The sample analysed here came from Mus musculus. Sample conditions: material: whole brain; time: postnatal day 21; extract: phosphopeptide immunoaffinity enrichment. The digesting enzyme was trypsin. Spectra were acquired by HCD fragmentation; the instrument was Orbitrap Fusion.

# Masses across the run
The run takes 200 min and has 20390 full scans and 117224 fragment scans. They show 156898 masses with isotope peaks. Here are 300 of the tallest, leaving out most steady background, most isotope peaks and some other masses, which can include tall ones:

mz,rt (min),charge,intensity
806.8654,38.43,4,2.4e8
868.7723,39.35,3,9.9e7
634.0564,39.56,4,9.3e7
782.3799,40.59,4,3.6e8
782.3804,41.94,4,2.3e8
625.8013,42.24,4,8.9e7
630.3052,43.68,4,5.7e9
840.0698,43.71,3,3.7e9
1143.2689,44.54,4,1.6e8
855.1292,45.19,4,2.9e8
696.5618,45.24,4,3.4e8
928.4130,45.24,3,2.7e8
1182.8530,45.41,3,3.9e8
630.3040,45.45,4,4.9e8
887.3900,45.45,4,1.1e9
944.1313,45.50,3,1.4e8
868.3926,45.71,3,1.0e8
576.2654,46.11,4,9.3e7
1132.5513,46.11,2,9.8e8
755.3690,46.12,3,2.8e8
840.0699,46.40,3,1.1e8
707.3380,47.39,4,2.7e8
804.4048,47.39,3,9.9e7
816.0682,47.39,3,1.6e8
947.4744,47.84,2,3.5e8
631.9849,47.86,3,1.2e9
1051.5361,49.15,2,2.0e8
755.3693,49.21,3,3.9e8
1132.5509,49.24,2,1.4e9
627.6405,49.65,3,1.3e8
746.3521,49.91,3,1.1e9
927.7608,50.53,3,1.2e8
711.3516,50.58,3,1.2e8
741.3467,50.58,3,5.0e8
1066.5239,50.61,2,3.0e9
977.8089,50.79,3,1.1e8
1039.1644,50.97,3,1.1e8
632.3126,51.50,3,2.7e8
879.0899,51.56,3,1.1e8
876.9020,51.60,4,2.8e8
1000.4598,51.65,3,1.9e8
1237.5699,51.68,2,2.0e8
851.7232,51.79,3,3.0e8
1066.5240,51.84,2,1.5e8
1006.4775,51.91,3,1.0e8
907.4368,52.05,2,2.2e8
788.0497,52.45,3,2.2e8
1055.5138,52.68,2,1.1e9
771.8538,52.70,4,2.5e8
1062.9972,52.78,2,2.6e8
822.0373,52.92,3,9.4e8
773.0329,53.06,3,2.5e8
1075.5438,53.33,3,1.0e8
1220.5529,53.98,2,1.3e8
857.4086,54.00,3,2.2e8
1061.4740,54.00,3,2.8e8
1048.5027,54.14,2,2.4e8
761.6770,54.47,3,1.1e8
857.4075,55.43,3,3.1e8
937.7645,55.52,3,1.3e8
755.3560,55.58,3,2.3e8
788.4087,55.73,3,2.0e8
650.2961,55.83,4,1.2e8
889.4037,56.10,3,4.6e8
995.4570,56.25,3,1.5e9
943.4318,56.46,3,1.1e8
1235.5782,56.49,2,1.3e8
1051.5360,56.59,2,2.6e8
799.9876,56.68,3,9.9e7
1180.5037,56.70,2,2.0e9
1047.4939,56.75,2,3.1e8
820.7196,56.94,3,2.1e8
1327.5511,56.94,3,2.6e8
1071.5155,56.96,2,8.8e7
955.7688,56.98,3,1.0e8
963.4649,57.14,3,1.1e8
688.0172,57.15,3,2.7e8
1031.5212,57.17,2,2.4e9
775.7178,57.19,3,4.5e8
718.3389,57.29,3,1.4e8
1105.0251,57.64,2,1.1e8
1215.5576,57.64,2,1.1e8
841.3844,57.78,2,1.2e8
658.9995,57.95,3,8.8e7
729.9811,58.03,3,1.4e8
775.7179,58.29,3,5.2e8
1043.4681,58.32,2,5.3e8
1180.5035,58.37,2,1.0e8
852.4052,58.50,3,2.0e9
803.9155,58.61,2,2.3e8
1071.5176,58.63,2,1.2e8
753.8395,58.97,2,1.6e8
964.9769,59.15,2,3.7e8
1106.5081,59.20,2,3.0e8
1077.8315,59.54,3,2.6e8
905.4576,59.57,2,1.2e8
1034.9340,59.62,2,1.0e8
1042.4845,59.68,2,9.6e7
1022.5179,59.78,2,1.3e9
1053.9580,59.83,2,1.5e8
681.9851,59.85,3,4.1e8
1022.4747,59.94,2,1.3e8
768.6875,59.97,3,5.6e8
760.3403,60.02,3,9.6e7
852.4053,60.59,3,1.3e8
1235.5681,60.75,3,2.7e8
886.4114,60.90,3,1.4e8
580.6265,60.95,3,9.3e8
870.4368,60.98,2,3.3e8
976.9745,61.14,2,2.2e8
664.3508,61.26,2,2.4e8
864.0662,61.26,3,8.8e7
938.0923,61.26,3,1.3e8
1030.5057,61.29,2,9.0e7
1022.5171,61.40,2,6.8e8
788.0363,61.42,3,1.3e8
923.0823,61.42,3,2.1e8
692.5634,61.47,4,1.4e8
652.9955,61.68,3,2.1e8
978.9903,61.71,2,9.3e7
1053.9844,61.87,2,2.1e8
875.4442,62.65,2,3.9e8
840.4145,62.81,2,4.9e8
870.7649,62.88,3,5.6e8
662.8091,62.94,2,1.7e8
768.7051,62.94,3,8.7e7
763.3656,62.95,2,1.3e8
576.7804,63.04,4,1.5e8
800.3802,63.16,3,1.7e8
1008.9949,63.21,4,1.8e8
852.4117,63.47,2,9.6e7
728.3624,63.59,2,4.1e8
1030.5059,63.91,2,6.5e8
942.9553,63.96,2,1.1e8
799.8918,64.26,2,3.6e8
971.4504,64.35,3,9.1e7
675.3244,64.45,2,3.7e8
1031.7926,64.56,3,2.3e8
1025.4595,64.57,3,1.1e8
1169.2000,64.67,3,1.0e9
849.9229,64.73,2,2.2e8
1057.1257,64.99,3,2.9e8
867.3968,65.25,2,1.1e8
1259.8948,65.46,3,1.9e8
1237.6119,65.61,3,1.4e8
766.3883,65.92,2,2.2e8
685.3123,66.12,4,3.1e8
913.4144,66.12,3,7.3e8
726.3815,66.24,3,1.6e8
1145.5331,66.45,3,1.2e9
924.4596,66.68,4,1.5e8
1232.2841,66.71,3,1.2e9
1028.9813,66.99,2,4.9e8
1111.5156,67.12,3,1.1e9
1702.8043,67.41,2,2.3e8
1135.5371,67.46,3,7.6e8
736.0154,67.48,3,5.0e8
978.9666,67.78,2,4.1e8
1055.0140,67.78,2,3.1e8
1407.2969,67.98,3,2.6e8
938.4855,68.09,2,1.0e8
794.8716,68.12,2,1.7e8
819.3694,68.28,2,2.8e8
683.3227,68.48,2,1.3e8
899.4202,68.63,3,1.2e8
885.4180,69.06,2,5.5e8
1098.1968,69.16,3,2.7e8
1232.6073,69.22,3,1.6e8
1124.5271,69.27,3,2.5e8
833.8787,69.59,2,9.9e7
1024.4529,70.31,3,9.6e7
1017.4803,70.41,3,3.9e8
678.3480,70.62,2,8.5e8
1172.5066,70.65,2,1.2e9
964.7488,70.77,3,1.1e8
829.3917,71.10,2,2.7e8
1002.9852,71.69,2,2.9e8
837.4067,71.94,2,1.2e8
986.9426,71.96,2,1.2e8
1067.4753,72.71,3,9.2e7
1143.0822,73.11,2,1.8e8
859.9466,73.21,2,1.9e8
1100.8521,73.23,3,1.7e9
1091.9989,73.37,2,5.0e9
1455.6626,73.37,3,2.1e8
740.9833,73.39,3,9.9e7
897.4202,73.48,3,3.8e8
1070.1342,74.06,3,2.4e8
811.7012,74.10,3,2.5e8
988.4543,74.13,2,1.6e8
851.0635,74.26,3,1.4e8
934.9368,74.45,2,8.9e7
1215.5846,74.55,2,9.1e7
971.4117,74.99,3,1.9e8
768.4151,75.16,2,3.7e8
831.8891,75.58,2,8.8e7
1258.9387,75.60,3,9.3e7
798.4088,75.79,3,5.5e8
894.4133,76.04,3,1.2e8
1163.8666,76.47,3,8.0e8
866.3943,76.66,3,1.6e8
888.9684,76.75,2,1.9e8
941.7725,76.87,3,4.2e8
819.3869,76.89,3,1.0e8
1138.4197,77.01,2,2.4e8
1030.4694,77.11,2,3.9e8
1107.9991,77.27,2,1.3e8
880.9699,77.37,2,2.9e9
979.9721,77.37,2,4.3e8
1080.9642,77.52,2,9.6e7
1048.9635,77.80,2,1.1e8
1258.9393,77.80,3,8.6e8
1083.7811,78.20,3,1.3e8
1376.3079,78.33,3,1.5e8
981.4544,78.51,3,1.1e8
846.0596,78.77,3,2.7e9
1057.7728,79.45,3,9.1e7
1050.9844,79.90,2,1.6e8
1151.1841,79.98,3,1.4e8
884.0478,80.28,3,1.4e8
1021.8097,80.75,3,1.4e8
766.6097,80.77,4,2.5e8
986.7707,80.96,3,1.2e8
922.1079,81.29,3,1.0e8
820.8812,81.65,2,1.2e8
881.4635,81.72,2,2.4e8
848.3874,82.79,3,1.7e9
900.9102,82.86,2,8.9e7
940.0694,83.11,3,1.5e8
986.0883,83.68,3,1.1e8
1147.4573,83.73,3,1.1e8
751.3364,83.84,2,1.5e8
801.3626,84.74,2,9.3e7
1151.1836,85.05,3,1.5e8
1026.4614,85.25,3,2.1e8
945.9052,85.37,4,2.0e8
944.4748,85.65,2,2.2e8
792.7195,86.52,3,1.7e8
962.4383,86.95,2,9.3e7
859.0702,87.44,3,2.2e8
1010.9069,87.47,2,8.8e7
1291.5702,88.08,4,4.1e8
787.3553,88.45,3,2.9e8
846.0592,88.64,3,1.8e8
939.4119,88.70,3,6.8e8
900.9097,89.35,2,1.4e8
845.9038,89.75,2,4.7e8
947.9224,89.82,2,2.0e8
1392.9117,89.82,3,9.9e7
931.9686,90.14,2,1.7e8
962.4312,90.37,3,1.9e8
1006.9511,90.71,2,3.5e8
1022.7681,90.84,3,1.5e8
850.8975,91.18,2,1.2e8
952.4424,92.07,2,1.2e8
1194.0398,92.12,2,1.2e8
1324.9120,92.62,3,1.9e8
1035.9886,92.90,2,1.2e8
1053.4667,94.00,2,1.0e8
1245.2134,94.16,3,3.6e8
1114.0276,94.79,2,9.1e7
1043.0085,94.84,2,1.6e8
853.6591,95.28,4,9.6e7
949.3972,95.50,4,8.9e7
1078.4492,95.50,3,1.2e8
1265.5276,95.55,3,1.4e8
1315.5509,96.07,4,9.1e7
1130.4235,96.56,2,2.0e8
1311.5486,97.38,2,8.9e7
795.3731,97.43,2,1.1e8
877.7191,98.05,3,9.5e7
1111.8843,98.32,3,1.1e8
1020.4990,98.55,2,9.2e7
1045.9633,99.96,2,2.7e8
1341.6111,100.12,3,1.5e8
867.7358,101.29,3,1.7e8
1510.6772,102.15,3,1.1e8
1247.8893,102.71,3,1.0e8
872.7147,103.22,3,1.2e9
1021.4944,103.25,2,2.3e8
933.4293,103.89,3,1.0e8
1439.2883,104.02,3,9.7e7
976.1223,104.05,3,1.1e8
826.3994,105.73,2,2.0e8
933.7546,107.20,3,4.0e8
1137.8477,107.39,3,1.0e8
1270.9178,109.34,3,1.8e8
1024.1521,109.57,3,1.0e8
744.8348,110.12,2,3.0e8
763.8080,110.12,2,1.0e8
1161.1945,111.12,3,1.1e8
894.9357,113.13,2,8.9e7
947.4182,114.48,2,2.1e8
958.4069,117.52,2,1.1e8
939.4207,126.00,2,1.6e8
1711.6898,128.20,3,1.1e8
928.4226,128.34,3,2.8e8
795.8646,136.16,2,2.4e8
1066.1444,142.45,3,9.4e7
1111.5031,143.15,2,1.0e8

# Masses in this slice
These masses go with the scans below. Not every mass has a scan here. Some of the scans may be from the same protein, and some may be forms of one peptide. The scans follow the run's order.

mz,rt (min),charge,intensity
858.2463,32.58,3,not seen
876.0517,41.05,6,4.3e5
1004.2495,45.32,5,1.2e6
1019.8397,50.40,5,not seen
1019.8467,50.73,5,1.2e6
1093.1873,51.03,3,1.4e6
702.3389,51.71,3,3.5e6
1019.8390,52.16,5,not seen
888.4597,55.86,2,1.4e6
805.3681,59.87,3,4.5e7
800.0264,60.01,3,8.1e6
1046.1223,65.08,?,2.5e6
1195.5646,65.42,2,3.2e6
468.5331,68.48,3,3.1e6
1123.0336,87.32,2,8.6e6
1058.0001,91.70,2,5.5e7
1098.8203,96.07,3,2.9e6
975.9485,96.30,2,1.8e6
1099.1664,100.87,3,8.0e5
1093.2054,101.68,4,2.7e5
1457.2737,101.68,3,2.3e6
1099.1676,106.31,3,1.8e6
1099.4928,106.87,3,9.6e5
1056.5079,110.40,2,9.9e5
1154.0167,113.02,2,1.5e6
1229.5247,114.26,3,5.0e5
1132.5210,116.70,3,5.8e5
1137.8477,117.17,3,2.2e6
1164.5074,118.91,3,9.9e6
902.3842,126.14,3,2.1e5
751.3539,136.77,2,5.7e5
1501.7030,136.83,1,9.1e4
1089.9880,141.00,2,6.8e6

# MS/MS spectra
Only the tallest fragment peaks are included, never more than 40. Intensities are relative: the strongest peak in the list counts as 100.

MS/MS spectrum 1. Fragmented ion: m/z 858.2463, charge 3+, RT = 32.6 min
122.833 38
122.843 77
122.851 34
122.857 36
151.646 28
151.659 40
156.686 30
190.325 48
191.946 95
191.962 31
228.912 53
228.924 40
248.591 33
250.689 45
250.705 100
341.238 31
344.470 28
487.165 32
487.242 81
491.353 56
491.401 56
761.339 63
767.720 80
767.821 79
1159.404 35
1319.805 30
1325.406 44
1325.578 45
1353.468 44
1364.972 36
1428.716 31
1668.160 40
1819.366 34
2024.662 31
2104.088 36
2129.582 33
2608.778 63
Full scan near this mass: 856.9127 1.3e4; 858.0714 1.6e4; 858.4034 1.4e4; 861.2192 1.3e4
Fragment ions: none made
Sequence: unidentified

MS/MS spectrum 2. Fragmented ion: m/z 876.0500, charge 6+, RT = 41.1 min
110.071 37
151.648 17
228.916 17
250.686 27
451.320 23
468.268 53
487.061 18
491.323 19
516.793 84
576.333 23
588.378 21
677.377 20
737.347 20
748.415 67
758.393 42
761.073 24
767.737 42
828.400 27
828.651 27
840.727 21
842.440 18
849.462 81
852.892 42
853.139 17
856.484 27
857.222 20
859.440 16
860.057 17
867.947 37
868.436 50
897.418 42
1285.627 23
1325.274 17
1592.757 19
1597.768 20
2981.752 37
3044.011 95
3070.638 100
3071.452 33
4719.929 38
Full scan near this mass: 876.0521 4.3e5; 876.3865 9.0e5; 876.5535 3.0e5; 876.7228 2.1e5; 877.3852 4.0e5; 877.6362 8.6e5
Fragment ions: none made
Sequence: no reliable match

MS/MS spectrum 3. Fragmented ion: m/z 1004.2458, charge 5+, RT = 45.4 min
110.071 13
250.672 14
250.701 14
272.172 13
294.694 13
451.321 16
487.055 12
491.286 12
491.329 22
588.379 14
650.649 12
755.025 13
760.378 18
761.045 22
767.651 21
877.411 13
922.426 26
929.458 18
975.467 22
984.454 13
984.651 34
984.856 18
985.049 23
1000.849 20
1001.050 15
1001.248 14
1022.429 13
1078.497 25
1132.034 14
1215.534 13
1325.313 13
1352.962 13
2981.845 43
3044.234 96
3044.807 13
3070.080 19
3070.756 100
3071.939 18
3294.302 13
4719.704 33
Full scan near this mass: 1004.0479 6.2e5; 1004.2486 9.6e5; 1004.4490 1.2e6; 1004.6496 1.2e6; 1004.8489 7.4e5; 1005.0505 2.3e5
Fragment ions: y(1) = 451.321, y(2) = 588.379, y(2) 2+ = 294.694, b(11) 2+ = 760.378, immonium H = 110.071
Sequence: [TMTpro]-QSGLYDGQTHQTVTNC[Carbamidomethyl]AQDRES[Phospho]PDGSYTEEQSQESEHK[TMTpro] as its M+2 isotope - 20%; alternatively [TMTpro]-QSGLYDGQTHQTVTNC[Carbamidomethyl]AQDRESPDGSY[Phospho]TEEQSQESEHK[TMTpro] as its M+2 isotope - 5%; alternatively [TMTpro]-QSGLYDGQTHQTVTNC[Carbamidomethyl]AQDRESPDGSYTEEQS[Phospho]QESEHK[TMTpro] as its M+2 isotope - 5%; alternatively [TMTpro]-QSGLY[Phospho]DGQTHQTVTNC[Carbamidomethyl]AQDRESPDGSYTEEQSQESEHK[TMTpro] as its M+2 isotope - 5%
Localization is not certain.

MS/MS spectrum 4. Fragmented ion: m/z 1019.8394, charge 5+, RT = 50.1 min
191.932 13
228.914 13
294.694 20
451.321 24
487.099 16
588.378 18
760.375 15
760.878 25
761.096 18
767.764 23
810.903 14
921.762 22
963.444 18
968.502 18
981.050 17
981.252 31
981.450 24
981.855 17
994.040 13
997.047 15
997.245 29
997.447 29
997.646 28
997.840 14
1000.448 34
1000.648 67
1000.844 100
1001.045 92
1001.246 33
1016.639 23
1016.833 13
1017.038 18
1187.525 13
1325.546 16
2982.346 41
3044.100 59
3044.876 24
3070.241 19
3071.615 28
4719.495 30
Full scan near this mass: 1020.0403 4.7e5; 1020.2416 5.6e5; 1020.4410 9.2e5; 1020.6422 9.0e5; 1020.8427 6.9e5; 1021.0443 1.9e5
Fragment ions: y(1) = 451.321, y(2) = 588.378, y(2) 2+ = 294.694, b(6) = 968.502, b(11) 2+ = 760.375, b(12) 2+ = 810.903, b(11) 2+ 13C = 760.878
Sequence: [TMTpro]-QSGLYDGQTHQTVTNC[Carbamidomethyl]AQDRES[Phospho]PDGSYTEEQS[Phospho]QESEHK[TMTpro] - 10%; alternatively [TMTpro]-QSGLYDGQTHQTVTNC[Carbamidomethyl]AQDRES[Phospho]PDGSYTEEQSQES[Phospho]EHK[TMTpro] - 10%; alternatively [TMTpro]-QSGLYDGQTHQTVTNC[Carbamidomethyl]AQDRES[Phospho]PDGS[Phospho]YTEEQSQESEHK[TMTpro] - 10%; alternatively [TMTpro]-QSGLYDGQTHQTVT[Phospho]NC[Carbamidomethyl]AQDRES[Phospho]PDGSYTEEQSQESEHK[TMTpro] - 5%
Localization is not certain.

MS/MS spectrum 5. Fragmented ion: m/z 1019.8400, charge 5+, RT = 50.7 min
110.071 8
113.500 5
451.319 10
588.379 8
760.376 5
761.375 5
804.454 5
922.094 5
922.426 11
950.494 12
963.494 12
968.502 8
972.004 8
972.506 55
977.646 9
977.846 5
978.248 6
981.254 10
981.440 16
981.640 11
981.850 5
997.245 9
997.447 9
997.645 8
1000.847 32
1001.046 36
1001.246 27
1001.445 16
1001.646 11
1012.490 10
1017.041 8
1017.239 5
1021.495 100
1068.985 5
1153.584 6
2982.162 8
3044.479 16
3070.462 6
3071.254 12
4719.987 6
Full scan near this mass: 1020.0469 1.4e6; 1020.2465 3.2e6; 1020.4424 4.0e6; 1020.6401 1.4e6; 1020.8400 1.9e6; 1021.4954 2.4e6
Fragment ions: y(1) = 451.319, y(2) = 588.379, y(4) = 804.454, b(6) = 968.502, b(8) = 1153.584, b(11) 2+ = 760.376, y(16)-H3PO4 2+ = 1068.985, b(6)-H2O = 950.494, immonium H = 110.071
Sequence: [TMTpro]-QSGLYDGQTHQTVTNC[Carbamidomethyl]AQDRES[Phospho]PDGSYTEEQS[Phospho]QESEHK[TMTpro] - 20%; alternatively [TMTpro]-QSGLYDGQTHQTVTNC[Carbamidomethyl]AQDRES[Phospho]PDGS[Phospho]YTEEQSQESEHK[TMTpro] - 20%; alternatively [TMTpro]-QSGLYDGQTHQTVTNC[Carbamidomethyl]AQDRES[Phospho]PDGSYT[Phospho]EEQSQESEHK[TMTpro] - 10%
Localization is not certain.

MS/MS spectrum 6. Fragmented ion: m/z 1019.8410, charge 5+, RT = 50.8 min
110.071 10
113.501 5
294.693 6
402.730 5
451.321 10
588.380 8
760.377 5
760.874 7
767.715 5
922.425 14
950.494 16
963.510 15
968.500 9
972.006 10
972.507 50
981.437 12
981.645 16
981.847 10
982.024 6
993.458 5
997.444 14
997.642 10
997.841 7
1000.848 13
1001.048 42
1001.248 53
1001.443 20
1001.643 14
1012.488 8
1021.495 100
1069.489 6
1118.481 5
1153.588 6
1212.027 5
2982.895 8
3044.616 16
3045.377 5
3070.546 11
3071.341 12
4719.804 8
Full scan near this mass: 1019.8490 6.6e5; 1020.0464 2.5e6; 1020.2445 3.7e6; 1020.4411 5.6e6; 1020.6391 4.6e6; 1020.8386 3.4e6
Fragment ions: none made
Sequence: unidentified

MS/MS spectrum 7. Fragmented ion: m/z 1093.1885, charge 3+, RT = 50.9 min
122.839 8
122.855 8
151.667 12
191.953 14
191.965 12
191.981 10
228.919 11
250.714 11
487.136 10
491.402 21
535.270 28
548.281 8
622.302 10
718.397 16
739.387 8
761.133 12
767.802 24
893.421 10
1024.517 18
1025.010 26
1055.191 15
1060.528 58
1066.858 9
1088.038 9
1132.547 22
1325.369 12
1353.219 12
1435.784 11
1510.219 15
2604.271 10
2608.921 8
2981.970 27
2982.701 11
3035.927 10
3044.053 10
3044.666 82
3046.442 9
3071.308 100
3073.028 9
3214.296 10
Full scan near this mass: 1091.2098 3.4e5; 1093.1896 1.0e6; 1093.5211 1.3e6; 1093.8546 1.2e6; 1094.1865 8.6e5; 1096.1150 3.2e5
Fragment ions: y(6) = 548.281, y(11) = 1435.784, y(11) 2+ = 718.397, y(16) 2+ = 1024.517, b(2) = 535.270, b(3) = 622.302, b(6) = 893.421, b(9)-H3PO4 = 1132.547, precursor-H3PO4 3+ = 1060.528
Sequence: [TMTpro]-DDSPSSLGS[Phospho]PEEEQPK[TMTpro]QETGASASR - 85%

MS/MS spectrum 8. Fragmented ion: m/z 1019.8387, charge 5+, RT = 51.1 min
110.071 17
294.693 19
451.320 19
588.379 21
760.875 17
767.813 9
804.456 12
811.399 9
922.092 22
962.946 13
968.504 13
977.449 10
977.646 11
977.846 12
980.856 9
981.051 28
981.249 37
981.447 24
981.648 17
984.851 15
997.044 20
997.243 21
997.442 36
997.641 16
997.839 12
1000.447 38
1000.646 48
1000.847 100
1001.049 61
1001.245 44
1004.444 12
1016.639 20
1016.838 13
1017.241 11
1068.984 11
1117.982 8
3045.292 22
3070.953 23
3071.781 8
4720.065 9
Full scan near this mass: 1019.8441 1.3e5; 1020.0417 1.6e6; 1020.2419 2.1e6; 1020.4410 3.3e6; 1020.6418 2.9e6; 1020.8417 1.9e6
Fragment ions: y(1) = 451.320, y(2) = 588.379, y(2) 2+ = 294.693, y(4) = 804.456, y(16) 2+ = 1117.982, b(6) = 968.504, y(14)-H3PO4 2+ = 962.946, y(16)-H3PO4 2+ = 1068.984, immonium H = 110.071
Sequence: [TMTpro]-QSGLYDGQTHQTVTNC[Carbamidomethyl]AQDRES[Phospho]PDGS[Phospho]YTEEQSQESEHK[TMTpro] - 20%; alternatively [TMTpro]-QSGLYDGQTHQTVTNC[Carbamidomethyl]AQDRES[Phospho]PDGSYTEEQS[Phospho]QESEHK[TMTpro] - 15%; alternatively [TMTpro]-QSGLYDGQTHQTVTNC[Carbamidomethyl]AQDRES[Phospho]PDGSYT[Phospho]EEQSQESEHK[TMTpro] - 10%
Localization is not certain.

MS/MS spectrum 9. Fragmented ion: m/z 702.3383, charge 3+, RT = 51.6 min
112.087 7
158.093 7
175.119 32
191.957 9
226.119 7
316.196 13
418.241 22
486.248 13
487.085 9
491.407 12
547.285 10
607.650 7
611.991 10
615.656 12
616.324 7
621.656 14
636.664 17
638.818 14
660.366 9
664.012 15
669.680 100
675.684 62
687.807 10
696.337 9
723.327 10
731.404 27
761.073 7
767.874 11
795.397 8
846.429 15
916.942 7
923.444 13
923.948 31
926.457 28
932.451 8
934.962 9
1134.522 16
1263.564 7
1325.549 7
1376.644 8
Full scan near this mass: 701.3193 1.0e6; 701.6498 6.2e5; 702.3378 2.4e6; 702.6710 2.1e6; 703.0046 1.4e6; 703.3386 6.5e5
Fragment ions: y(1) = 175.119, y(4) = 418.241, y(5) = 547.285, y(6) = 660.366, y(7) = 731.404, y(8) = 846.429, y(10) = 1134.522, y(11) = 1263.564, y(12) = 1376.644, b(5) 2+ = 486.248, b(8) 2+ = 687.807, b(9) 2+ = 723.327, y(1)-NH3 = 158.093, b(3)-H3PO4 2+ = 316.196, b(8)-H3PO4 2+ = 638.818, b(11)-H3PO4 2+ = 795.397, precursor-H3PO4 3+ = 669.680, precursor-H2O 3+ = 696.337, immonium R-NH3 = 112.087
Sequence: [TMTpro]-TRS[Phospho]LEC[Carbamidomethyl]QDALETAAR - 70%; alternatively [TMTpro]-T[Phospho]RSLEC[Carbamidomethyl]QDALETAAR - 30%
Localization is not certain.

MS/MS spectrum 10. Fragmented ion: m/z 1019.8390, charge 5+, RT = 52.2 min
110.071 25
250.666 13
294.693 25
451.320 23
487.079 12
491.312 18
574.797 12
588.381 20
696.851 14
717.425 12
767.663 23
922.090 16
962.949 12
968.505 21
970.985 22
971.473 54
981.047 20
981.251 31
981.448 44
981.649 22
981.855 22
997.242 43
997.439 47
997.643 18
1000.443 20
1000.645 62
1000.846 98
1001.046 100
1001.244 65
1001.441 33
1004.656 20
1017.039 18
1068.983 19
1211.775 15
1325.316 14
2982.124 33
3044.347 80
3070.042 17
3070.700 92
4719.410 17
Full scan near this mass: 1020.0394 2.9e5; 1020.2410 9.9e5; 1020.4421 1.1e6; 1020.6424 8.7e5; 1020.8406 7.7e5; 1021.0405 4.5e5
Fragment ions: y(1) = 451.320, y(2) = 588.381, y(2) 2+ = 294.693, y(3) = 717.425, y(7) 2+ = 574.797, b(6) = 968.505, y(14)-H3PO4 2+ = 962.949, y(16)-H3PO4 2+ = 1068.983, immonium H = 110.071
Sequence: [TMTpro]-QSGLYDGQTHQTVTNC[Carbamidomethyl]AQDRES[Phospho]PDGS[Phospho]YTEEQSQESEHK[TMTpro] - 25%; alternatively [TMTpro]-QSGLYDGQTHQTVTNC[Carbamidomethyl]AQDRES[Phospho]PDGSYT[Phospho]EEQSQESEHK[TMTpro] - 10%
Localization is not certain.

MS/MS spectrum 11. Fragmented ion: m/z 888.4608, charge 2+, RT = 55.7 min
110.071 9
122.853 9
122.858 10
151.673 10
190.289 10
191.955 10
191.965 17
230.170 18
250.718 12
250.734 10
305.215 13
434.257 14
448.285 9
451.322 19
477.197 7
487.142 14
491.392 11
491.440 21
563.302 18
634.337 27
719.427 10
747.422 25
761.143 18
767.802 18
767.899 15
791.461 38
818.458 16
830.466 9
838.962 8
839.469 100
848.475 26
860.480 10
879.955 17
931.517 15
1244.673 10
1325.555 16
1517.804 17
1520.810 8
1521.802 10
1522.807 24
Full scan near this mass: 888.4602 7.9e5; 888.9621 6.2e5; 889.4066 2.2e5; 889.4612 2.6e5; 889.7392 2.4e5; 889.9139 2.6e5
Fragment ions: y(1) = 451.322, y(4) = 791.461, b(1) = 434.257, b(2) = 563.302, b(3) = 634.337, b(4) = 747.422, b(5) = 818.458, y(5)-H3PO4 = 860.480, y(6)-H3PO4 = 931.517, y(9)-H3PO4 = 1244.673, a(4) = 719.427, precursor-H3PO4 2+ = 839.469, intact tag = 305.215
Sequence: [TMTpro]-EEAIAS[Phospho]PNEK[TMTpro] - 99%

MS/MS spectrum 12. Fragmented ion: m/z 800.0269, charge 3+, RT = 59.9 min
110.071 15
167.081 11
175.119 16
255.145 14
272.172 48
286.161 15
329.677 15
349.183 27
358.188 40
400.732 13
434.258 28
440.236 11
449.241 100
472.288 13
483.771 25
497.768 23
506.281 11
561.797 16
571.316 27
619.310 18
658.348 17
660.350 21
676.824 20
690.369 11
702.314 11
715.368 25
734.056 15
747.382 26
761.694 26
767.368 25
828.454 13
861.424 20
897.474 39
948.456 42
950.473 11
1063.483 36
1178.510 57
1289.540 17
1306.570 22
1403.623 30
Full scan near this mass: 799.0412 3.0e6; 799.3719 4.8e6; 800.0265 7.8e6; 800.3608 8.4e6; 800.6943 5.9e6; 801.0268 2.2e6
Fragment ions: y(1) = 175.119, y(2) = 272.172, y(4) = 472.288, y(6) = 660.350, y(7) = 747.382, y(8) = 861.424, y(9) = 948.456, y(10) = 1063.483, y(11) = 1178.510, y(12) = 1306.570, y(13) = 1403.623, y(13) 2+ = 702.314, b(1) = 434.258, b(2) = 571.316, b(2) 2+ = 286.161, b(3) = 658.348, b(3) 2+ = 329.677, b(4) = 715.368, b(4) 2+ = 358.188, b(5) = 828.454, y(2)-NH3 = 255.145, y(12)-NH3 = 1289.540, b(4)-H2O 2+ = 349.183, b(6)-H3PO4 = 897.474, b(6)-H3PO4 2+ = 449.241, b(7)-H3PO4 2+ = 497.768, b(8)-H3PO4 2+ = 561.797, b(9)-H3PO4 2+ = 619.310, b(10)-H3PO4 2+ = 676.824, precursor-H3PO4 3+ = 767.368, immonium H = 110.071
Sequence: [TMTpro]-EHSGLS[Phospho]PQDDSNSGMSIPR - 99%

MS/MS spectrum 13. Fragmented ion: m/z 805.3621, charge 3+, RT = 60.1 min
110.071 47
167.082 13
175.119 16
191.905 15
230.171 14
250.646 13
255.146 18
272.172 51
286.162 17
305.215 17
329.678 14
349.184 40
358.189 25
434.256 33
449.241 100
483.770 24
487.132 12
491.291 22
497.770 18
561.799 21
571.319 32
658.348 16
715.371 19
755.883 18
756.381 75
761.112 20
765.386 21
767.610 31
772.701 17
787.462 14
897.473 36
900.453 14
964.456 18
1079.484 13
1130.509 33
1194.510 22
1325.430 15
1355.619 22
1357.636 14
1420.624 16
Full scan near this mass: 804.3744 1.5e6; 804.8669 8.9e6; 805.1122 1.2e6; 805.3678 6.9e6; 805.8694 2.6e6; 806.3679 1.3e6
Compared with scan 12, the neutral mass is about 16.01 Da heavier. Recurring here: that scan's b(2), b(2) 2+, b(3), b(3) 2+, b(4), b(4) 2+, y(1) and y(2). Shifted by that mass: that scan's y(9) to 964.456, y(10) to 1079.484, y(11) to 1194.510.
Fragment ions: y(1) = 175.119, y(2) = 272.172, y(9) = 964.456, y(10) = 1079.484, y(11) = 1194.510, b(1) = 434.256, b(2) = 571.319, b(2) 2+ = 286.162, b(3) = 658.348, b(3) 2+ = 329.678, b(4) = 715.371, b(4) 2+ = 358.189, y(2)-NH3 = 255.146, y(9)-CH4SO = 900.453, y(11)-CH4SO = 1130.509, y(13)-CH4SO = 1355.619, b(4)-H2O 2+ = 349.184, b(6)-H3PO4 = 897.473, b(6)-H3PO4 2+ = 449.241, b(7)-H3PO4 2+ = 497.770, b(8)-H3PO4 2+ = 561.799, precursor-H3PO4 3+ = 772.701, immonium H = 110.071, intact tag = 305.215
Sequence: [TMTpro]-EHSGLS[Phospho]PQDDSNSGM[Oxidation]SIPR - 99%

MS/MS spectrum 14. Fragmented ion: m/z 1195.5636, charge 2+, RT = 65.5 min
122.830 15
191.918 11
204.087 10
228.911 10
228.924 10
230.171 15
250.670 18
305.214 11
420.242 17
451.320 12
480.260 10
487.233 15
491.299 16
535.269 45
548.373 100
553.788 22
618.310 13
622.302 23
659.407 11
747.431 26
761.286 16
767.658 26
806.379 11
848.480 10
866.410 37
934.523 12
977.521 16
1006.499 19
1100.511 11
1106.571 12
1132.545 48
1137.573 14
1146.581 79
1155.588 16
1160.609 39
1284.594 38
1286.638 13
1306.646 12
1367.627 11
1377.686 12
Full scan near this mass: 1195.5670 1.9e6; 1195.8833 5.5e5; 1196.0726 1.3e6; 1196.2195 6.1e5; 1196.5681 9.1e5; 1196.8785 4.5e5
Fragment ions: y(1) = 451.320, y(2) = 548.373, y(5) = 934.523, y(7) = 1160.609, b(1) = 420.242, b(2) = 535.269, b(3) = 622.302, b(5) = 806.379, b(7) = 1006.499, y(3)-NH3 = 659.407, y(9)-H3PO4 = 1286.638, b(9)-H3PO4 = 1132.545, precursor-H3PO4 2+ = 1146.581, intact tag = 305.214
Sequence: [TMTpro]-DDSPSSLGS[Phospho]PEEEQPK[TMTpro] - 99%

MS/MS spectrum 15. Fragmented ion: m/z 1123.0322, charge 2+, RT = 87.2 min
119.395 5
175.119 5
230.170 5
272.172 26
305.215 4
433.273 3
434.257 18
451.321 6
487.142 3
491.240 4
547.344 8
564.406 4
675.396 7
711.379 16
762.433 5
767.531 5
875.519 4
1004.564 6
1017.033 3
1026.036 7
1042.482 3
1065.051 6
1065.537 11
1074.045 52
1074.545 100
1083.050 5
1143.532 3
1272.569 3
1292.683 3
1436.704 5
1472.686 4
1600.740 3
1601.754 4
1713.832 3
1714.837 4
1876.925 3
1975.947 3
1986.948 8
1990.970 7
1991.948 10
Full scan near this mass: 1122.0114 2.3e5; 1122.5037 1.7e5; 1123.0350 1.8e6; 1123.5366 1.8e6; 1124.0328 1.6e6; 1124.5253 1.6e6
Fragment ions: y(1) = 175.119, y(2) = 272.172, b(1) = 434.257, b(2) = 547.344, b(3) = 675.396, b(4) = 762.433, b(5) = 875.519, b(6) = 1004.564, b(10) = 1436.704, y(6)-H3PO4 = 711.379, y(9)-H3PO4 = 1042.482, y(10)-H3PO4 = 1143.532, y(11)-H3PO4 = 1272.569, y(13)-H3PO4 = 1472.686, y(14)-H3PO4 = 1600.740, y(15)-H3PO4 = 1713.832, precursor-H3PO4 2+ = 1074.045, intact tag = 305.215, precursor-H3PO4 2+ 13C = 1074.545, y(14)-H3PO4 13C = 1601.754, y(15)-H3PO4 13C = 1714.837
Sequence: [TMTpro]-EIQSLETSEDQLS[Phospho]EPR - 98%

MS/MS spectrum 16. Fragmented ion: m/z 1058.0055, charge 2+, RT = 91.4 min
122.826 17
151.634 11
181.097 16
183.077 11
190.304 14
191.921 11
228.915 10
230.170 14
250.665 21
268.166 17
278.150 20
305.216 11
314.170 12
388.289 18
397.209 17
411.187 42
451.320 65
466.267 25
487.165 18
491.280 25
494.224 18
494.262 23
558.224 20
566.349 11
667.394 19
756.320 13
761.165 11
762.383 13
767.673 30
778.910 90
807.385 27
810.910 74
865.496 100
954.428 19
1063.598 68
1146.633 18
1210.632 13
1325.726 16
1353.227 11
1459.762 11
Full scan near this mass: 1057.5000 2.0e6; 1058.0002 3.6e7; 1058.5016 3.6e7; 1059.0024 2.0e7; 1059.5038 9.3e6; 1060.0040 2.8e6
Fragment ions: y(1) = 451.320, y(2) = 566.349, y(3) = 667.394, y(5) = 865.496, y(7) = 1063.598, y(8) = 1210.632, y(11) 2+ = 762.383, y(12) 2+ = 810.910, b(3) = 314.170, y(8)-CH4SO = 1146.633, y(11)-CH4SO = 1459.762, y(12)-CH4SO 2+ = 778.910, b(2)-H2O = 183.077, b(4)-H3PO4 = 397.209, b(5)-H3PO4 = 494.262, b(8)-H3PO4 = 807.385, b(9)-H3PO4 = 954.428, PPTD internal = 411.187, PPTDM[Oxidation] internal = 558.224, intact tag = 305.216
Sequence: [Acetyl]-SALT[Phospho]PPTDM[Oxidation]PTPTTDK[TMTpro] - 98%

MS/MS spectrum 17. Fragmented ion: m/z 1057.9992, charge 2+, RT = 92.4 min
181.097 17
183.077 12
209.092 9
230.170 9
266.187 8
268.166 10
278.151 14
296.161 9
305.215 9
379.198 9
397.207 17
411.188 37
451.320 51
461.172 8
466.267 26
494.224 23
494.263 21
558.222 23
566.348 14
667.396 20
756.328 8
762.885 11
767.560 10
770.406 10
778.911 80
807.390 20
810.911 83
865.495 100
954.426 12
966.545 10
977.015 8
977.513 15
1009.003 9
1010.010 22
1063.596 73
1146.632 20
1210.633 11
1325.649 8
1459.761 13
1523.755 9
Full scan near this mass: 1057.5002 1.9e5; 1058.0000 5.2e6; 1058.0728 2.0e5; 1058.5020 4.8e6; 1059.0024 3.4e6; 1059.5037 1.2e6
The same precursor as scan 16. A modification may sit on another residue here, which would move the fragments between the two sites. The peaks in common include scan 16's y(1), y(2), y(3), y(5), y(7), y(8) and y(12) 2+.
Fragment ions: y(1) = 451.320, y(2) = 566.348, y(3) = 667.396, y(5) = 865.495, y(6) = 966.545, y(7) = 1063.596, y(8) = 1210.633, y(9) = 1325.649, y(11) = 1523.755, y(12) 2+ = 810.911, y(8)-CH4SO = 1146.632, y(11)-CH4SO = 1459.761, y(12)-CH4SO 2+ = 778.911, b(2)-H3PO4 = 183.077, b(3)-H3PO4 = 296.161, b(4)-H3PO4 = 397.207, b(5)-H3PO4 = 494.263, b(8)-H3PO4 = 807.390, b(9)-H3PO4 = 954.426, precursor-H3PO4 2+ = 1009.003, PPTD internal = 411.188, PTDM[Oxidation] internal = 461.172, PPTDM[Oxidation] internal = 558.222, intact tag = 305.215
Sequence: [Acetyl]-S[Phospho]ALTPPTDM[Oxidation]PTPTTDK[TMTpro] - 95%

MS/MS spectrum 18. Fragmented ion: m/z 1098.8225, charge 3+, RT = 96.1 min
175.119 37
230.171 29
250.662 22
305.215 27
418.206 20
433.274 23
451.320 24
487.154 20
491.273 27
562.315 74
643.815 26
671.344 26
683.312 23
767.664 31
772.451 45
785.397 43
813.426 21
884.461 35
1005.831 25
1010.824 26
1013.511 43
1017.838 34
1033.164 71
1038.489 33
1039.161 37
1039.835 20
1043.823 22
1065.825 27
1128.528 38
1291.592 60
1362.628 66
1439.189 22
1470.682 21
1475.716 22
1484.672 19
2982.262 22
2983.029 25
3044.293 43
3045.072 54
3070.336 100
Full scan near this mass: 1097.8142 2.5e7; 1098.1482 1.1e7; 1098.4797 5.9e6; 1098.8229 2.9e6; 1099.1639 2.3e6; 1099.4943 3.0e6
Fragment ions: y(1) = 175.119, y(3) = 418.206, b(10) 2+ = 671.344, b(12) 2+ = 785.397, b(5)-NH3 = 772.451, intact tag = 305.215
Sequence: [TMTpro]-LLNGSHENGDLDPTSPLENT[Phospho]DC[Carbamidomethyl]IQDR - 30%; alternatively [TMTpro]-LLNGSHENGDLDPTS[Phospho]PLENTDC[Carbamidomethyl]IQDR - 25%
Localization is not certain.

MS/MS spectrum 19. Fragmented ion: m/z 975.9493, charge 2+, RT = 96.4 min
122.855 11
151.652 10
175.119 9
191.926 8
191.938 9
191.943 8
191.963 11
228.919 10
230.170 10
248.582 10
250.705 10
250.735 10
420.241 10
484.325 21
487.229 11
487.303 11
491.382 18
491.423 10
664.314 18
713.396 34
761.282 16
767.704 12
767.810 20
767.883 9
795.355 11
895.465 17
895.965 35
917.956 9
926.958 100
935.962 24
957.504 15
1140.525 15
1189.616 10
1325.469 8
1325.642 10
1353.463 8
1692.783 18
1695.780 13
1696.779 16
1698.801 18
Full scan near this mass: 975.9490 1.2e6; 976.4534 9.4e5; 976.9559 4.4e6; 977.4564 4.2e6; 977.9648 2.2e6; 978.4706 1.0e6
Fragment ions: y(1) = 175.119, y(4) = 487.303, y(6) = 713.396, b(1) = 420.241, b(3) = 664.314, b(4) = 795.355, y(10)-H3PO4 = 1189.616, b(7)-H3PO4 = 1140.525, precursor-H3PO4 2+ = 926.958
Sequence: [TMTpro]-DEDMLYS[Phospho]PELAQR - 99%

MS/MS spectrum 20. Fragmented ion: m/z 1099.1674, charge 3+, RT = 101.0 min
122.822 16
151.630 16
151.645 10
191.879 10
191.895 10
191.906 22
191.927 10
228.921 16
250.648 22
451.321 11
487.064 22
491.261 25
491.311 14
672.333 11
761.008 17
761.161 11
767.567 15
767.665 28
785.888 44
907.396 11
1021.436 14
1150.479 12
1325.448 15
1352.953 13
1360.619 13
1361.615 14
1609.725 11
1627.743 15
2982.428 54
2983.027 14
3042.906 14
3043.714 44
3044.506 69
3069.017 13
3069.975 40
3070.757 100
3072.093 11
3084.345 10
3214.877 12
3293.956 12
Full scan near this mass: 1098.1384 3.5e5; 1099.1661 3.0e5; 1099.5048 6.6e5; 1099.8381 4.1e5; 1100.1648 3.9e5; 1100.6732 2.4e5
Fragment ions: y(7) = 907.396, y(8) = 1021.436, y(9) = 1150.479, y(11) = 1360.619, b(12) 2+ = 785.888, y(14)-H3PO4 = 1627.743, y(11) 13C = 1361.615
Sequence: [TMTpro]-LLNGSHEN[Deamidated]GDLDPT[Phospho]SPLENTDC[Carbamidomethyl]IQDR - 35%; alternatively [TMTpro]-LLN[Deamidated]GSHENGDLDPT[Phospho]SPLENTDC[Carbamidomethyl]IQDR - 20%

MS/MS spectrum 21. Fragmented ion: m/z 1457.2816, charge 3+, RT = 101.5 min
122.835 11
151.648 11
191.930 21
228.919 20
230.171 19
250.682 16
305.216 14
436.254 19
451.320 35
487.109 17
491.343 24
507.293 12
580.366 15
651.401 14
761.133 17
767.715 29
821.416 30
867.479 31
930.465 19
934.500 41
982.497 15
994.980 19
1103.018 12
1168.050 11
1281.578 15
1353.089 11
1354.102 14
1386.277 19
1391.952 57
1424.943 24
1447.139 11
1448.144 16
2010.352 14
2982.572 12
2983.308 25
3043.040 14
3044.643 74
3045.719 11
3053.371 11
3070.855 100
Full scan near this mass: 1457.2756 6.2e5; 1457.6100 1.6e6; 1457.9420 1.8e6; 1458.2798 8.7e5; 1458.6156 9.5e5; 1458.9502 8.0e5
Fragment ions: y(1) = 451.320, y(2) = 580.366, y(3) = 651.401, y(5) = 867.479, y(6) = 982.497, b(1) = 436.254, b(2) = 507.293, b(5) = 821.416, b(6) = 934.500, b(14) 2+ = 930.465, b(15) 2+ = 994.980, y(9)-H3PO4 = 1281.578, b(17)-H3PO4 2+ = 1103.018, b(21)-H3PO4 2+ = 1354.102, b(23)-H3PO4 2+ = 1447.139, intact tag = 305.216
Sequence: [TMTpro]-MAGQEIPEEGREVEEFS[Phospho]EEEDADDS[Phospho]DDSEAEK[TMTpro] - 90%

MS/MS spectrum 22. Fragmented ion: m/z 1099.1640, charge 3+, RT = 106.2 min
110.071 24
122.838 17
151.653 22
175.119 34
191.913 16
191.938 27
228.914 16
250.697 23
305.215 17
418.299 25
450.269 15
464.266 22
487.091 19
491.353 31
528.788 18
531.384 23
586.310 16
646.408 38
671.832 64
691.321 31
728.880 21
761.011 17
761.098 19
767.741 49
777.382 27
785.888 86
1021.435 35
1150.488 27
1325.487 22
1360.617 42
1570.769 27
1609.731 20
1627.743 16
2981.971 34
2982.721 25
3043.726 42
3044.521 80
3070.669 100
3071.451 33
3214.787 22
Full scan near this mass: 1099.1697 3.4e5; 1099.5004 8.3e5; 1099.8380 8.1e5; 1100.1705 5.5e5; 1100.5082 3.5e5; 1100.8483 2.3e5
Fragment ions: y(1) = 175.119, y(5) = 691.321, y(8) = 1021.435, y(9) = 1150.488, y(11) = 1360.617, b(1) = 418.299, b(2) = 531.384, b(3) = 646.408, y(14)-H2O = 1627.743, immonium H = 110.071, intact tag = 305.215
Sequence: [TMTpro]-LLN[Deamidated]GS[Phospho]HENGDLDPTSPLENTDC[Carbamidomethyl]IQDR - 90%

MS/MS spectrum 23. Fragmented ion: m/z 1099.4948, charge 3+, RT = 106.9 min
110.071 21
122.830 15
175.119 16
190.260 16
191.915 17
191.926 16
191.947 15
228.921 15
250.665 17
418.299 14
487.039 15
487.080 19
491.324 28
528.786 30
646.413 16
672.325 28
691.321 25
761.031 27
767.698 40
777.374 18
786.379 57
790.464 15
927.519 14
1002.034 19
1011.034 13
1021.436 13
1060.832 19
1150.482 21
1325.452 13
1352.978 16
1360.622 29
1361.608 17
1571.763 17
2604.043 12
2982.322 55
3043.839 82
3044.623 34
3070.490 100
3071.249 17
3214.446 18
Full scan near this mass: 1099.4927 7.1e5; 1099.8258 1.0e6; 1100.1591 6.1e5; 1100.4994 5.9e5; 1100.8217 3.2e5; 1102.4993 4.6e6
Fragment ions: y(1) = 175.119, y(5) = 691.321, y(8) = 1021.436, y(9) = 1150.482, y(11) = 1360.622, b(1) = 418.299, b(3) = 646.413, immonium H = 110.071
Sequence: [TMTpro]-LLN[Deamidated]GS[Phospho]HENGDLDPTSPLENTDC[Carbamidomethyl]IQDR as its M+1 isotope - 85%

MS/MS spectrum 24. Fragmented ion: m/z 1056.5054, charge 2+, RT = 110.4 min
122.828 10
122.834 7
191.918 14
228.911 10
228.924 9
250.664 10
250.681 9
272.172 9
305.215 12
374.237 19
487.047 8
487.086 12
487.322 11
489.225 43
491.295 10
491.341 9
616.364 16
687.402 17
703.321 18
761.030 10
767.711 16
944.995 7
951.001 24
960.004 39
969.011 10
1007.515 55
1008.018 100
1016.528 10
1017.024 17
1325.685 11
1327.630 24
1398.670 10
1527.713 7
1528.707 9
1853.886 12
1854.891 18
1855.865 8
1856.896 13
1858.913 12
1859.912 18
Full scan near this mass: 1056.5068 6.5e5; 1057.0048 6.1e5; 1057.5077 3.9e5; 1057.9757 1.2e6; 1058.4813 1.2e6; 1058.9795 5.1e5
Fragment ions: y(2) = 272.172, y(4) = 489.225, y(6) = 703.321, y(12) = 1327.630, y(13) = 1398.670, y(14) = 1527.713, b(2)-H3PO4 = 487.322, b(3)-H3PO4 = 616.364, b(4)-H3PO4 = 687.402, precursor-H3PO4 2+ = 1007.515, intact tag = 305.215, precursor-H3PO4 2+ 13C = 1008.018, y(14) 13C = 1528.707
Sequence: [TMTpro]-S[Phospho]IEAPEVAIDVDGC[Carbamidomethyl]PR - 90%

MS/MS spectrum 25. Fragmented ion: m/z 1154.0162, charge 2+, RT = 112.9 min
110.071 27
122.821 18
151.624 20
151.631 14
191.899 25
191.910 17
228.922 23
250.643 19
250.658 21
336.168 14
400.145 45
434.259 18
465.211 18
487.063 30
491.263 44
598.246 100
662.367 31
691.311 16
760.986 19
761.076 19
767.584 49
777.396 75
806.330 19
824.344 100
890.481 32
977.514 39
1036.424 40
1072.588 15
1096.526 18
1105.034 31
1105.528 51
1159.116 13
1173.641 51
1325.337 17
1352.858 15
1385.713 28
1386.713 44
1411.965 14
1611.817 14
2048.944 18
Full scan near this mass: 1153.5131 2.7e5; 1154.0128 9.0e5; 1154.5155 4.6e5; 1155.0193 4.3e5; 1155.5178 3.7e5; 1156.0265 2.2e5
Fragment ions: y(3) = 400.145, y(5) = 598.246, y(7) = 824.344, y(9) = 1036.424, b(1) = 434.259, b(3) = 662.367, b(4) = 777.396, b(5) = 890.481, b(6) = 977.514, y(7)-H2O = 806.330, b(7)-H2O = 1072.588, b(8)-H3PO4 = 1173.641, b(10)-H3PO4 = 1385.713, b(12)-H3PO4 = 1611.817, precursor-H3PO4 2+ = 1105.034, PTH internal = 336.168, EPTH internal = 465.211, immonium H = 110.071, precursor-H3PO4 2+ 13C = 1105.528, b(10)-H3PO4 13C = 1386.713
Sequence: [TMTpro]-ELDDISLT[Phospho]PDPEPTHED - 95%

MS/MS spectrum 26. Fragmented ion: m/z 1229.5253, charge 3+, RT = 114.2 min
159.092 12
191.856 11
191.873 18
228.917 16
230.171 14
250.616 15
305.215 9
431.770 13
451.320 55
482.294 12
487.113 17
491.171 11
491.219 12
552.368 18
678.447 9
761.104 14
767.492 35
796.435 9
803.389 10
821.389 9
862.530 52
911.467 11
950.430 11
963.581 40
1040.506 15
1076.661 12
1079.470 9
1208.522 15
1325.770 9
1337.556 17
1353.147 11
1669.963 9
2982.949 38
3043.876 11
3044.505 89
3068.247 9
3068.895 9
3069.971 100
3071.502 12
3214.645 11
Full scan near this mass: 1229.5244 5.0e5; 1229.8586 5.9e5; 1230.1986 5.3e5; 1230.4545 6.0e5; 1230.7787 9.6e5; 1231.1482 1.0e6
Fragment ions: y(1) = 451.320, y(3) = 678.447, y(5) = 862.530, y(5) 2+ = 431.770, y(6) = 963.581, y(6) 2+ = 482.294, y(7) = 1076.661, b(4) = 821.389, b(5) = 950.430, b(6) = 1079.470, b(7) = 1208.522, b(8) = 1337.556, immonium W = 159.092, intact tag = 305.215
Sequence: [TMTpro]-EEEEEEEEC[Carbamidomethyl]EDS[Phospho]DDDGGGWITPSNIK[TMTpro] - 90%

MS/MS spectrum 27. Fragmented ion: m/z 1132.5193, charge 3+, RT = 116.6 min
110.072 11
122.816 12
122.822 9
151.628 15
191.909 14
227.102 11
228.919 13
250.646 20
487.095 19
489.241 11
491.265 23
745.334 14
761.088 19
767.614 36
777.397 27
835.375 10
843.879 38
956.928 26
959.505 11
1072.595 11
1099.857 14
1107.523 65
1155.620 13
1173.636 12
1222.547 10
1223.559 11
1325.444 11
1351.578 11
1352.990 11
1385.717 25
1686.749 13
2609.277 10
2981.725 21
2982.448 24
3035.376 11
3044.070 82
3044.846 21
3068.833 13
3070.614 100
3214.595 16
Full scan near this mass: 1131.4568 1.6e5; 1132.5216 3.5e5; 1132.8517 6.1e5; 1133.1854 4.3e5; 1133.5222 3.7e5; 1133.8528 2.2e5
Fragment ions: y(4) = 489.241, y(9) = 1107.523, y(10) = 1222.547, y(14) = 1686.749, y(14) 2+ = 843.879, y(16) 2+ = 956.928, b(4) = 777.397, b(6)-H3PO4 = 959.505, b(8)-H3PO4 = 1173.636, b(10)-H3PO4 = 1385.717, precursor-H3PO4 3+ = 1099.857, immonium H = 110.072, y(10) 13C = 1223.559
Sequence: [TMTpro]-ELDDIS[Phospho]LTPDPEPTHEDPNYLMANER - 75%; alternatively [TMTpro]-ELDDISLT[Phospho]PDPEPTHEDPNYLMANER - 15%
Localization is not certain.

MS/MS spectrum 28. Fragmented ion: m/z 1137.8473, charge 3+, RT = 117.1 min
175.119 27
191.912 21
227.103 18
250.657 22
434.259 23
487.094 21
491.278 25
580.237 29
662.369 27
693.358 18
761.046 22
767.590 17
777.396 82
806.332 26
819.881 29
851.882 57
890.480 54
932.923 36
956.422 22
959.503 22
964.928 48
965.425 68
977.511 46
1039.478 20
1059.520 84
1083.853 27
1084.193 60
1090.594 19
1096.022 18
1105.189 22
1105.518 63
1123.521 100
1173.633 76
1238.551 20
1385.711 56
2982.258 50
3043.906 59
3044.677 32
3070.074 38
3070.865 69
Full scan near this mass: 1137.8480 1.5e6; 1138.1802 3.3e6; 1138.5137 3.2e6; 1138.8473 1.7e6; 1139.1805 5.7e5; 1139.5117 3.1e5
Compared with scan 25, this peptide measures about 1104.50 Da heavier. The peaks in common include that scan's b(1), b(3), b(4), b(5) and b(6).
Fragment ions: y(1) = 175.119, y(9) = 1123.521, y(10) = 1238.551, y(14) 2+ = 851.882, y(16) 2+ = 964.928, b(1) = 434.259, b(3) = 662.369, b(4) = 777.396, b(5) = 890.480, b(6) = 977.511, b(7) = 1090.594, y(9)-CH4SO = 1059.520, y(9)-H2O = 1105.518, y(14)-CH4SO 2+ = 819.881, y(16)-CH4SO 2+ = 932.923, y(16)-NH3 2+ = 956.422, b(6)-H2O = 959.503, b(8)-H3PO4 = 1173.633, b(10)-H3PO4 = 1385.711, b(17)-H3PO4 2+ = 1096.022, precursor-H3PO4 3+ = 1105.189, PE internal = 227.103, PTHED internal = 580.237, y(16) 2+ 13C = 965.425
Sequence: [TMTpro]-ELDDISLT[Phospho]PDPEPTHEDPNYLM[Oxidation]ANER - 90%

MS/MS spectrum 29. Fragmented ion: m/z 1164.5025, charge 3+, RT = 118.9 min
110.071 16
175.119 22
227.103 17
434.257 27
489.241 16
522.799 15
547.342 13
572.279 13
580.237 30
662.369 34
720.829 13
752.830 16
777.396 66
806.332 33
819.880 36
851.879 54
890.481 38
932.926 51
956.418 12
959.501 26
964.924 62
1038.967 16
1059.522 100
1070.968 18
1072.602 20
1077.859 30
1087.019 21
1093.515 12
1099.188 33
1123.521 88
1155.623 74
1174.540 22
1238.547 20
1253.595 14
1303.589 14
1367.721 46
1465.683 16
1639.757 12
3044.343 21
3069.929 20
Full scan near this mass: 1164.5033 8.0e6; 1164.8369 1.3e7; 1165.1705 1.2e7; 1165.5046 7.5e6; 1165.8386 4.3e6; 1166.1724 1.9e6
Against scan 28, the neutral mass is about 79.97 Da heavier. The peaks in common include that scan's b(3), b(4), b(5), y(1), y(9), y(10), y(14) 2+ and y(16) 2+.
Fragment ions: y(1) = 175.119, y(4) = 489.241, y(9) = 1123.521, y(10) = 1238.547, y(12) 2+ = 752.830, y(14) 2+ = 851.879, y(16) 2+ = 964.924, y(18) 2+ = 1070.968, b(1) = 434.257, b(2) = 547.342, b(3) = 662.369, b(4) = 777.396, b(5) = 890.481, y(5)-CH4SO = 572.279, y(9)-CH4SO = 1059.522, y(11)-CH4SO = 1303.589, y(12)-CH4SO 2+ = 720.829, y(14)-CH4SO 2+ = 819.880, y(16)-CH4SO 2+ = 932.926, y(16)-NH3 2+ = 956.418, y(18)-CH4SO 2+ = 1038.967, b(6)-H3PO4 = 959.501, b(8)-H3PO4 = 1253.595, b(10)-H3PO4 = 1465.683, PE internal = 227.103, PTHED internal = 580.237, immonium H = 110.071
Sequence: [TMTpro]-ELDDIS[Phospho]LT[Phospho]PDPEPTHEDPNYLM[Oxidation]ANER - 99%

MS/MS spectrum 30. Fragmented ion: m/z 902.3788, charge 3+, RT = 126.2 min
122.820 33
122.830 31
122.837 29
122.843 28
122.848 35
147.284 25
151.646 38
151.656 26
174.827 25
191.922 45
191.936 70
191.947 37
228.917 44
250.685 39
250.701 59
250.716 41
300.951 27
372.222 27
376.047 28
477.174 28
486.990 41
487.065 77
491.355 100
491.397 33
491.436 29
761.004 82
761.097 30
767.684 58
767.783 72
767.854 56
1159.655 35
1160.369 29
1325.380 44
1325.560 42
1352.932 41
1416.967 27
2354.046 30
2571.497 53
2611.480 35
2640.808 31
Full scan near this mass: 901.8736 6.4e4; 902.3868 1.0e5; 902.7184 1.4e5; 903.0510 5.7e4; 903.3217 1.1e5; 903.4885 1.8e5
Fragment ions: none made
Sequence: none found

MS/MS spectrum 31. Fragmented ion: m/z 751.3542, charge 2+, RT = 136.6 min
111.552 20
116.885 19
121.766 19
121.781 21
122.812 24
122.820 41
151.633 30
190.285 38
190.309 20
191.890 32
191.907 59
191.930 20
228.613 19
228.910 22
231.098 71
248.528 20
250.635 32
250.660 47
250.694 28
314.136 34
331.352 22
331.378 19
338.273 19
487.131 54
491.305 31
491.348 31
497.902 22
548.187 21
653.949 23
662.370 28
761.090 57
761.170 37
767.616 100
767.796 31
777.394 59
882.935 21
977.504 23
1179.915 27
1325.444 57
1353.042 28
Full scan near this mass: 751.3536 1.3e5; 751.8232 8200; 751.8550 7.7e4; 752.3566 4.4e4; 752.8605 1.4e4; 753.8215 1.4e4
Compared with scan 25, this peptide measures about 805.32 Da lighter. The peaks in common include that scan's b(3), b(4) and b(6). Shifted by that mass: that scan's y(9) to 231.098 (y(2) here).
Fragment ions: y(2) = 231.098, b(3) = 662.370, b(4) = 777.394, b(6) = 977.504, y(3)-H3PO4 = 314.136
Sequence: [TMTpro]-ELDDISLT[Phospho]PD - 98%

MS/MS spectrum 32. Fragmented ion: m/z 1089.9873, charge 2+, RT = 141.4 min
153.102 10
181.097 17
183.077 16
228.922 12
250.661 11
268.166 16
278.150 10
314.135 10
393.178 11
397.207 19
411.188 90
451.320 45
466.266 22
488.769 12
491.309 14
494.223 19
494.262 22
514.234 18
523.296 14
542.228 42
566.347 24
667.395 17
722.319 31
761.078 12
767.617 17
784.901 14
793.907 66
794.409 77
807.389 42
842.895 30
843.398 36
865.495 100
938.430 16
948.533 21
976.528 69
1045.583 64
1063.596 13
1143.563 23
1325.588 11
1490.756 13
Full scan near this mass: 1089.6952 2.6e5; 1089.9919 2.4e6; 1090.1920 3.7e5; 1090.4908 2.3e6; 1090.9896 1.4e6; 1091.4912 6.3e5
Compared with scan 16, the neutral mass is about 63.96 Da heavier. Recurring here: scan 16's y(1), y(2), y(3) and y(5). Moved by the same mass, divided by the ion's charge: scan 16's y(12) 2+ to 842.895.
Fragment ions: y(1) = 451.320, y(2) = 566.347, y(3) = 667.395, y(5) = 865.495, y(7) = 1143.563, y(12) 2+ = 842.895, y(6)-H3PO4 = 948.533, y(7)-H3PO4 = 1045.583, y(12)-H3PO4 2+ = 793.907, b(2)-H2O = 183.077, b(4)-H3PO4 = 397.207, b(5)-H3PO4 = 494.262, b(8)-H3PO4 = 807.389, b(9)-H3PO4 = 938.430, PTD internal = 314.135, PPTD internal = 411.188, PPTDM internal = 542.228, y(12)-H3PO4 2+ 13C = 794.409, y(12) 2+ 13C = 843.398
Sequence: [Acetyl]-SALT[Phospho]PPTDMPT[Phospho]PTTDK[TMTpro] - 75%; alternatively [Acetyl]-S[Phospho]ALTPPTDMPT[Phospho]PTTDK[TMTpro] - 25%
Localization is not certain.

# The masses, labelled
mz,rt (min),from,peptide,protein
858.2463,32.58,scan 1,unknown,-
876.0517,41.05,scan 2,unknown,-
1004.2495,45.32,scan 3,[TMTpro]-QSGLYDGQTHQTVTNC[Carbamidomethyl]AQDRES[Phospho]PDGSYTEEQSQESEHK[TMTpro] as its M+2 isotope (only a guess),"Fnbp1, if the peptide is right"
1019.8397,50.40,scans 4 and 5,[TMTpro]-QSGLYDGQTHQTVTNC[Carbamidomethyl]AQDRES[Phospho]PDGSYTEEQS[Phospho]QESEHK[TMTpro] (only a guess),"Fnbp1, if the peptide is right"
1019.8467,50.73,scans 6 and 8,[TMTpro]-QSGLYDGQTHQTVTNC[Carbamidomethyl]AQDRES[Phospho]PDGS[Phospho]YTEEQSQESEHK[TMTpro] (only a guess),"Fnbp1, if the peptide is right"
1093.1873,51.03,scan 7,[TMTpro]-DDSPSSLGS[Phospho]PEEEQPK[TMTpro]QETGASASR,Arhgap31
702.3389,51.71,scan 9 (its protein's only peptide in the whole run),[TMTpro]-TRS[Phospho]LEC[Carbamidomethyl]QDALETAAR (site uncertain),Abcc5 (rests on one peptide)
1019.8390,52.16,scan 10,[TMTpro]-QSGLYDGQTHQTVTNC[Carbamidomethyl]AQDRES[Phospho]PDGS[Phospho]YTEEQSQESEHK[TMTpro] (only a guess),"Fnbp1, if the peptide is right"
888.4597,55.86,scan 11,[TMTpro]-EEAIAS[Phospho]PNEK[TMTpro],Arhgap31
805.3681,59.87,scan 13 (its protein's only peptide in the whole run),[TMTpro]-EHSGLS[Phospho]PQDDSNSGM[Oxidation]SIPR,Ncoa1 (rests on one peptide)
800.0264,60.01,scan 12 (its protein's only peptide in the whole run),[TMTpro]-EHSGLS[Phospho]PQDDSNSGMSIPR,Ncoa1 (rests on one peptide)
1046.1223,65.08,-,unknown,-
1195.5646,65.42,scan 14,[TMTpro]-DDSPSSLGS[Phospho]PEEEQPK[TMTpro],Arhgap31
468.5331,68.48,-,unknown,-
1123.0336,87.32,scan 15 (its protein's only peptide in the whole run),[TMTpro]-EIQSLETSEDQLS[Phospho]EPR,Tmem108 (rests on one peptide)
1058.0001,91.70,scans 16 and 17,[Acetyl]-SALT[Phospho]PPTDM[Oxidation]PTPTTDK[TMTpro],Rufy3
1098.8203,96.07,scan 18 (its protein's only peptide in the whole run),[TMTpro]-LLNGSHENGDLDPTSPLENT[Phospho]DC[Carbamidomethyl]IQDR (only a guess),"Atf7ip, if the peptide is right (rests on one peptide)"
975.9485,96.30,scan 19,[TMTpro]-DEDMLYS[Phospho]PELAQR,Wbp11
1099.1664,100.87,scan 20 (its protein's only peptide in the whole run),[TMTpro]-LLNGSHEN[Deamidated]GDLDPT[Phospho]SPLENTDC[Carbamidomethyl]IQDR (only a guess),"Atf7ip, if the peptide is right (rests on one peptide)"
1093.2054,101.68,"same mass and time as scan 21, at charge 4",[TMTpro]-MAGQEIPEEGREVEEFS[Phospho]EEEDADDS[Phospho]DDSEAEK[TMTpro],Wbp11
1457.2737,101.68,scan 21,[TMTpro]-MAGQEIPEEGREVEEFS[Phospho]EEEDADDS[Phospho]DDSEAEK[TMTpro],Wbp11
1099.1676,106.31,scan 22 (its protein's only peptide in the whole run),[TMTpro]-LLN[Deamidated]GS[Phospho]HENGDLDPTSPLENTDC[Carbamidomethyl]IQDR,Atf7ip (rests on one peptide)
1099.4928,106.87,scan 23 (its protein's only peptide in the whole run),[TMTpro]-LLN[Deamidated]GS[Phospho]HENGDLDPTSPLENTDC[Carbamidomethyl]IQDR as its M+1 isotope,Atf7ip (rests on one peptide)
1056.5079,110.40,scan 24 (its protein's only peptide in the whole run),[TMTpro]-S[Phospho]IEAPEVAIDVDGC[Carbamidomethyl]PR,Slc30a10 (rests on one peptide)
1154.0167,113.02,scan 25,[TMTpro]-ELDDISLT[Phospho]PDPEPTHED,Rufy3
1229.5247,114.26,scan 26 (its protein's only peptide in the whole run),[TMTpro]-EEEEEEEEC[Carbamidomethyl]EDS[Phospho]DDDGGGWITPSNIK[TMTpro],Nob1 (rests on one peptide)
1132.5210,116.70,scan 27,[TMTpro]-ELDDIS[Phospho]LTPDPEPTHEDPNYLMANER (site uncertain),Rufy3
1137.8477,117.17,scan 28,[TMTpro]-ELDDISLT[Phospho]PDPEPTHEDPNYLM[Oxidation]ANER,Rufy3
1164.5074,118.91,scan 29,[TMTpro]-ELDDIS[Phospho]LT[Phospho]PDPEPTHEDPNYLM[Oxidation]ANER,Rufy3
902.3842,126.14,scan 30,unknown,-
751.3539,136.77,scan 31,[TMTpro]-ELDDISLT[Phospho]PD,Rufy3
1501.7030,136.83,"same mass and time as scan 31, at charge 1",[TMTpro]-ELDDISLT[Phospho]PD,Rufy3
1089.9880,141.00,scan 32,[Acetyl]-SALT[Phospho]PPTDMPT[Phospho]PTTDK[TMTpro] (site uncertain),Rufy3

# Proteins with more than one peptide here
- Scans 7, 11 and 14: 3 peptides of Rho GTPase-activating protein 31 (Arhgap31, A6X8Z5). These scans cover residues 824-833 and 1234-1258 of its 1425 residues.
- Scans 16, 17, 25, 27, 28, 29, 31 and 32: 4 peptides of Protein RUFY3 (Rufy3, Q9D394). These scans cover residues 2-17 and 44-69 of its 469 residues.
- Scans 19 and 21: 2 peptides of WW domain-binding protein 11 (Wbp11, Q923D5). These scans cover residues 231-243 and 337-368 of its 641 residues.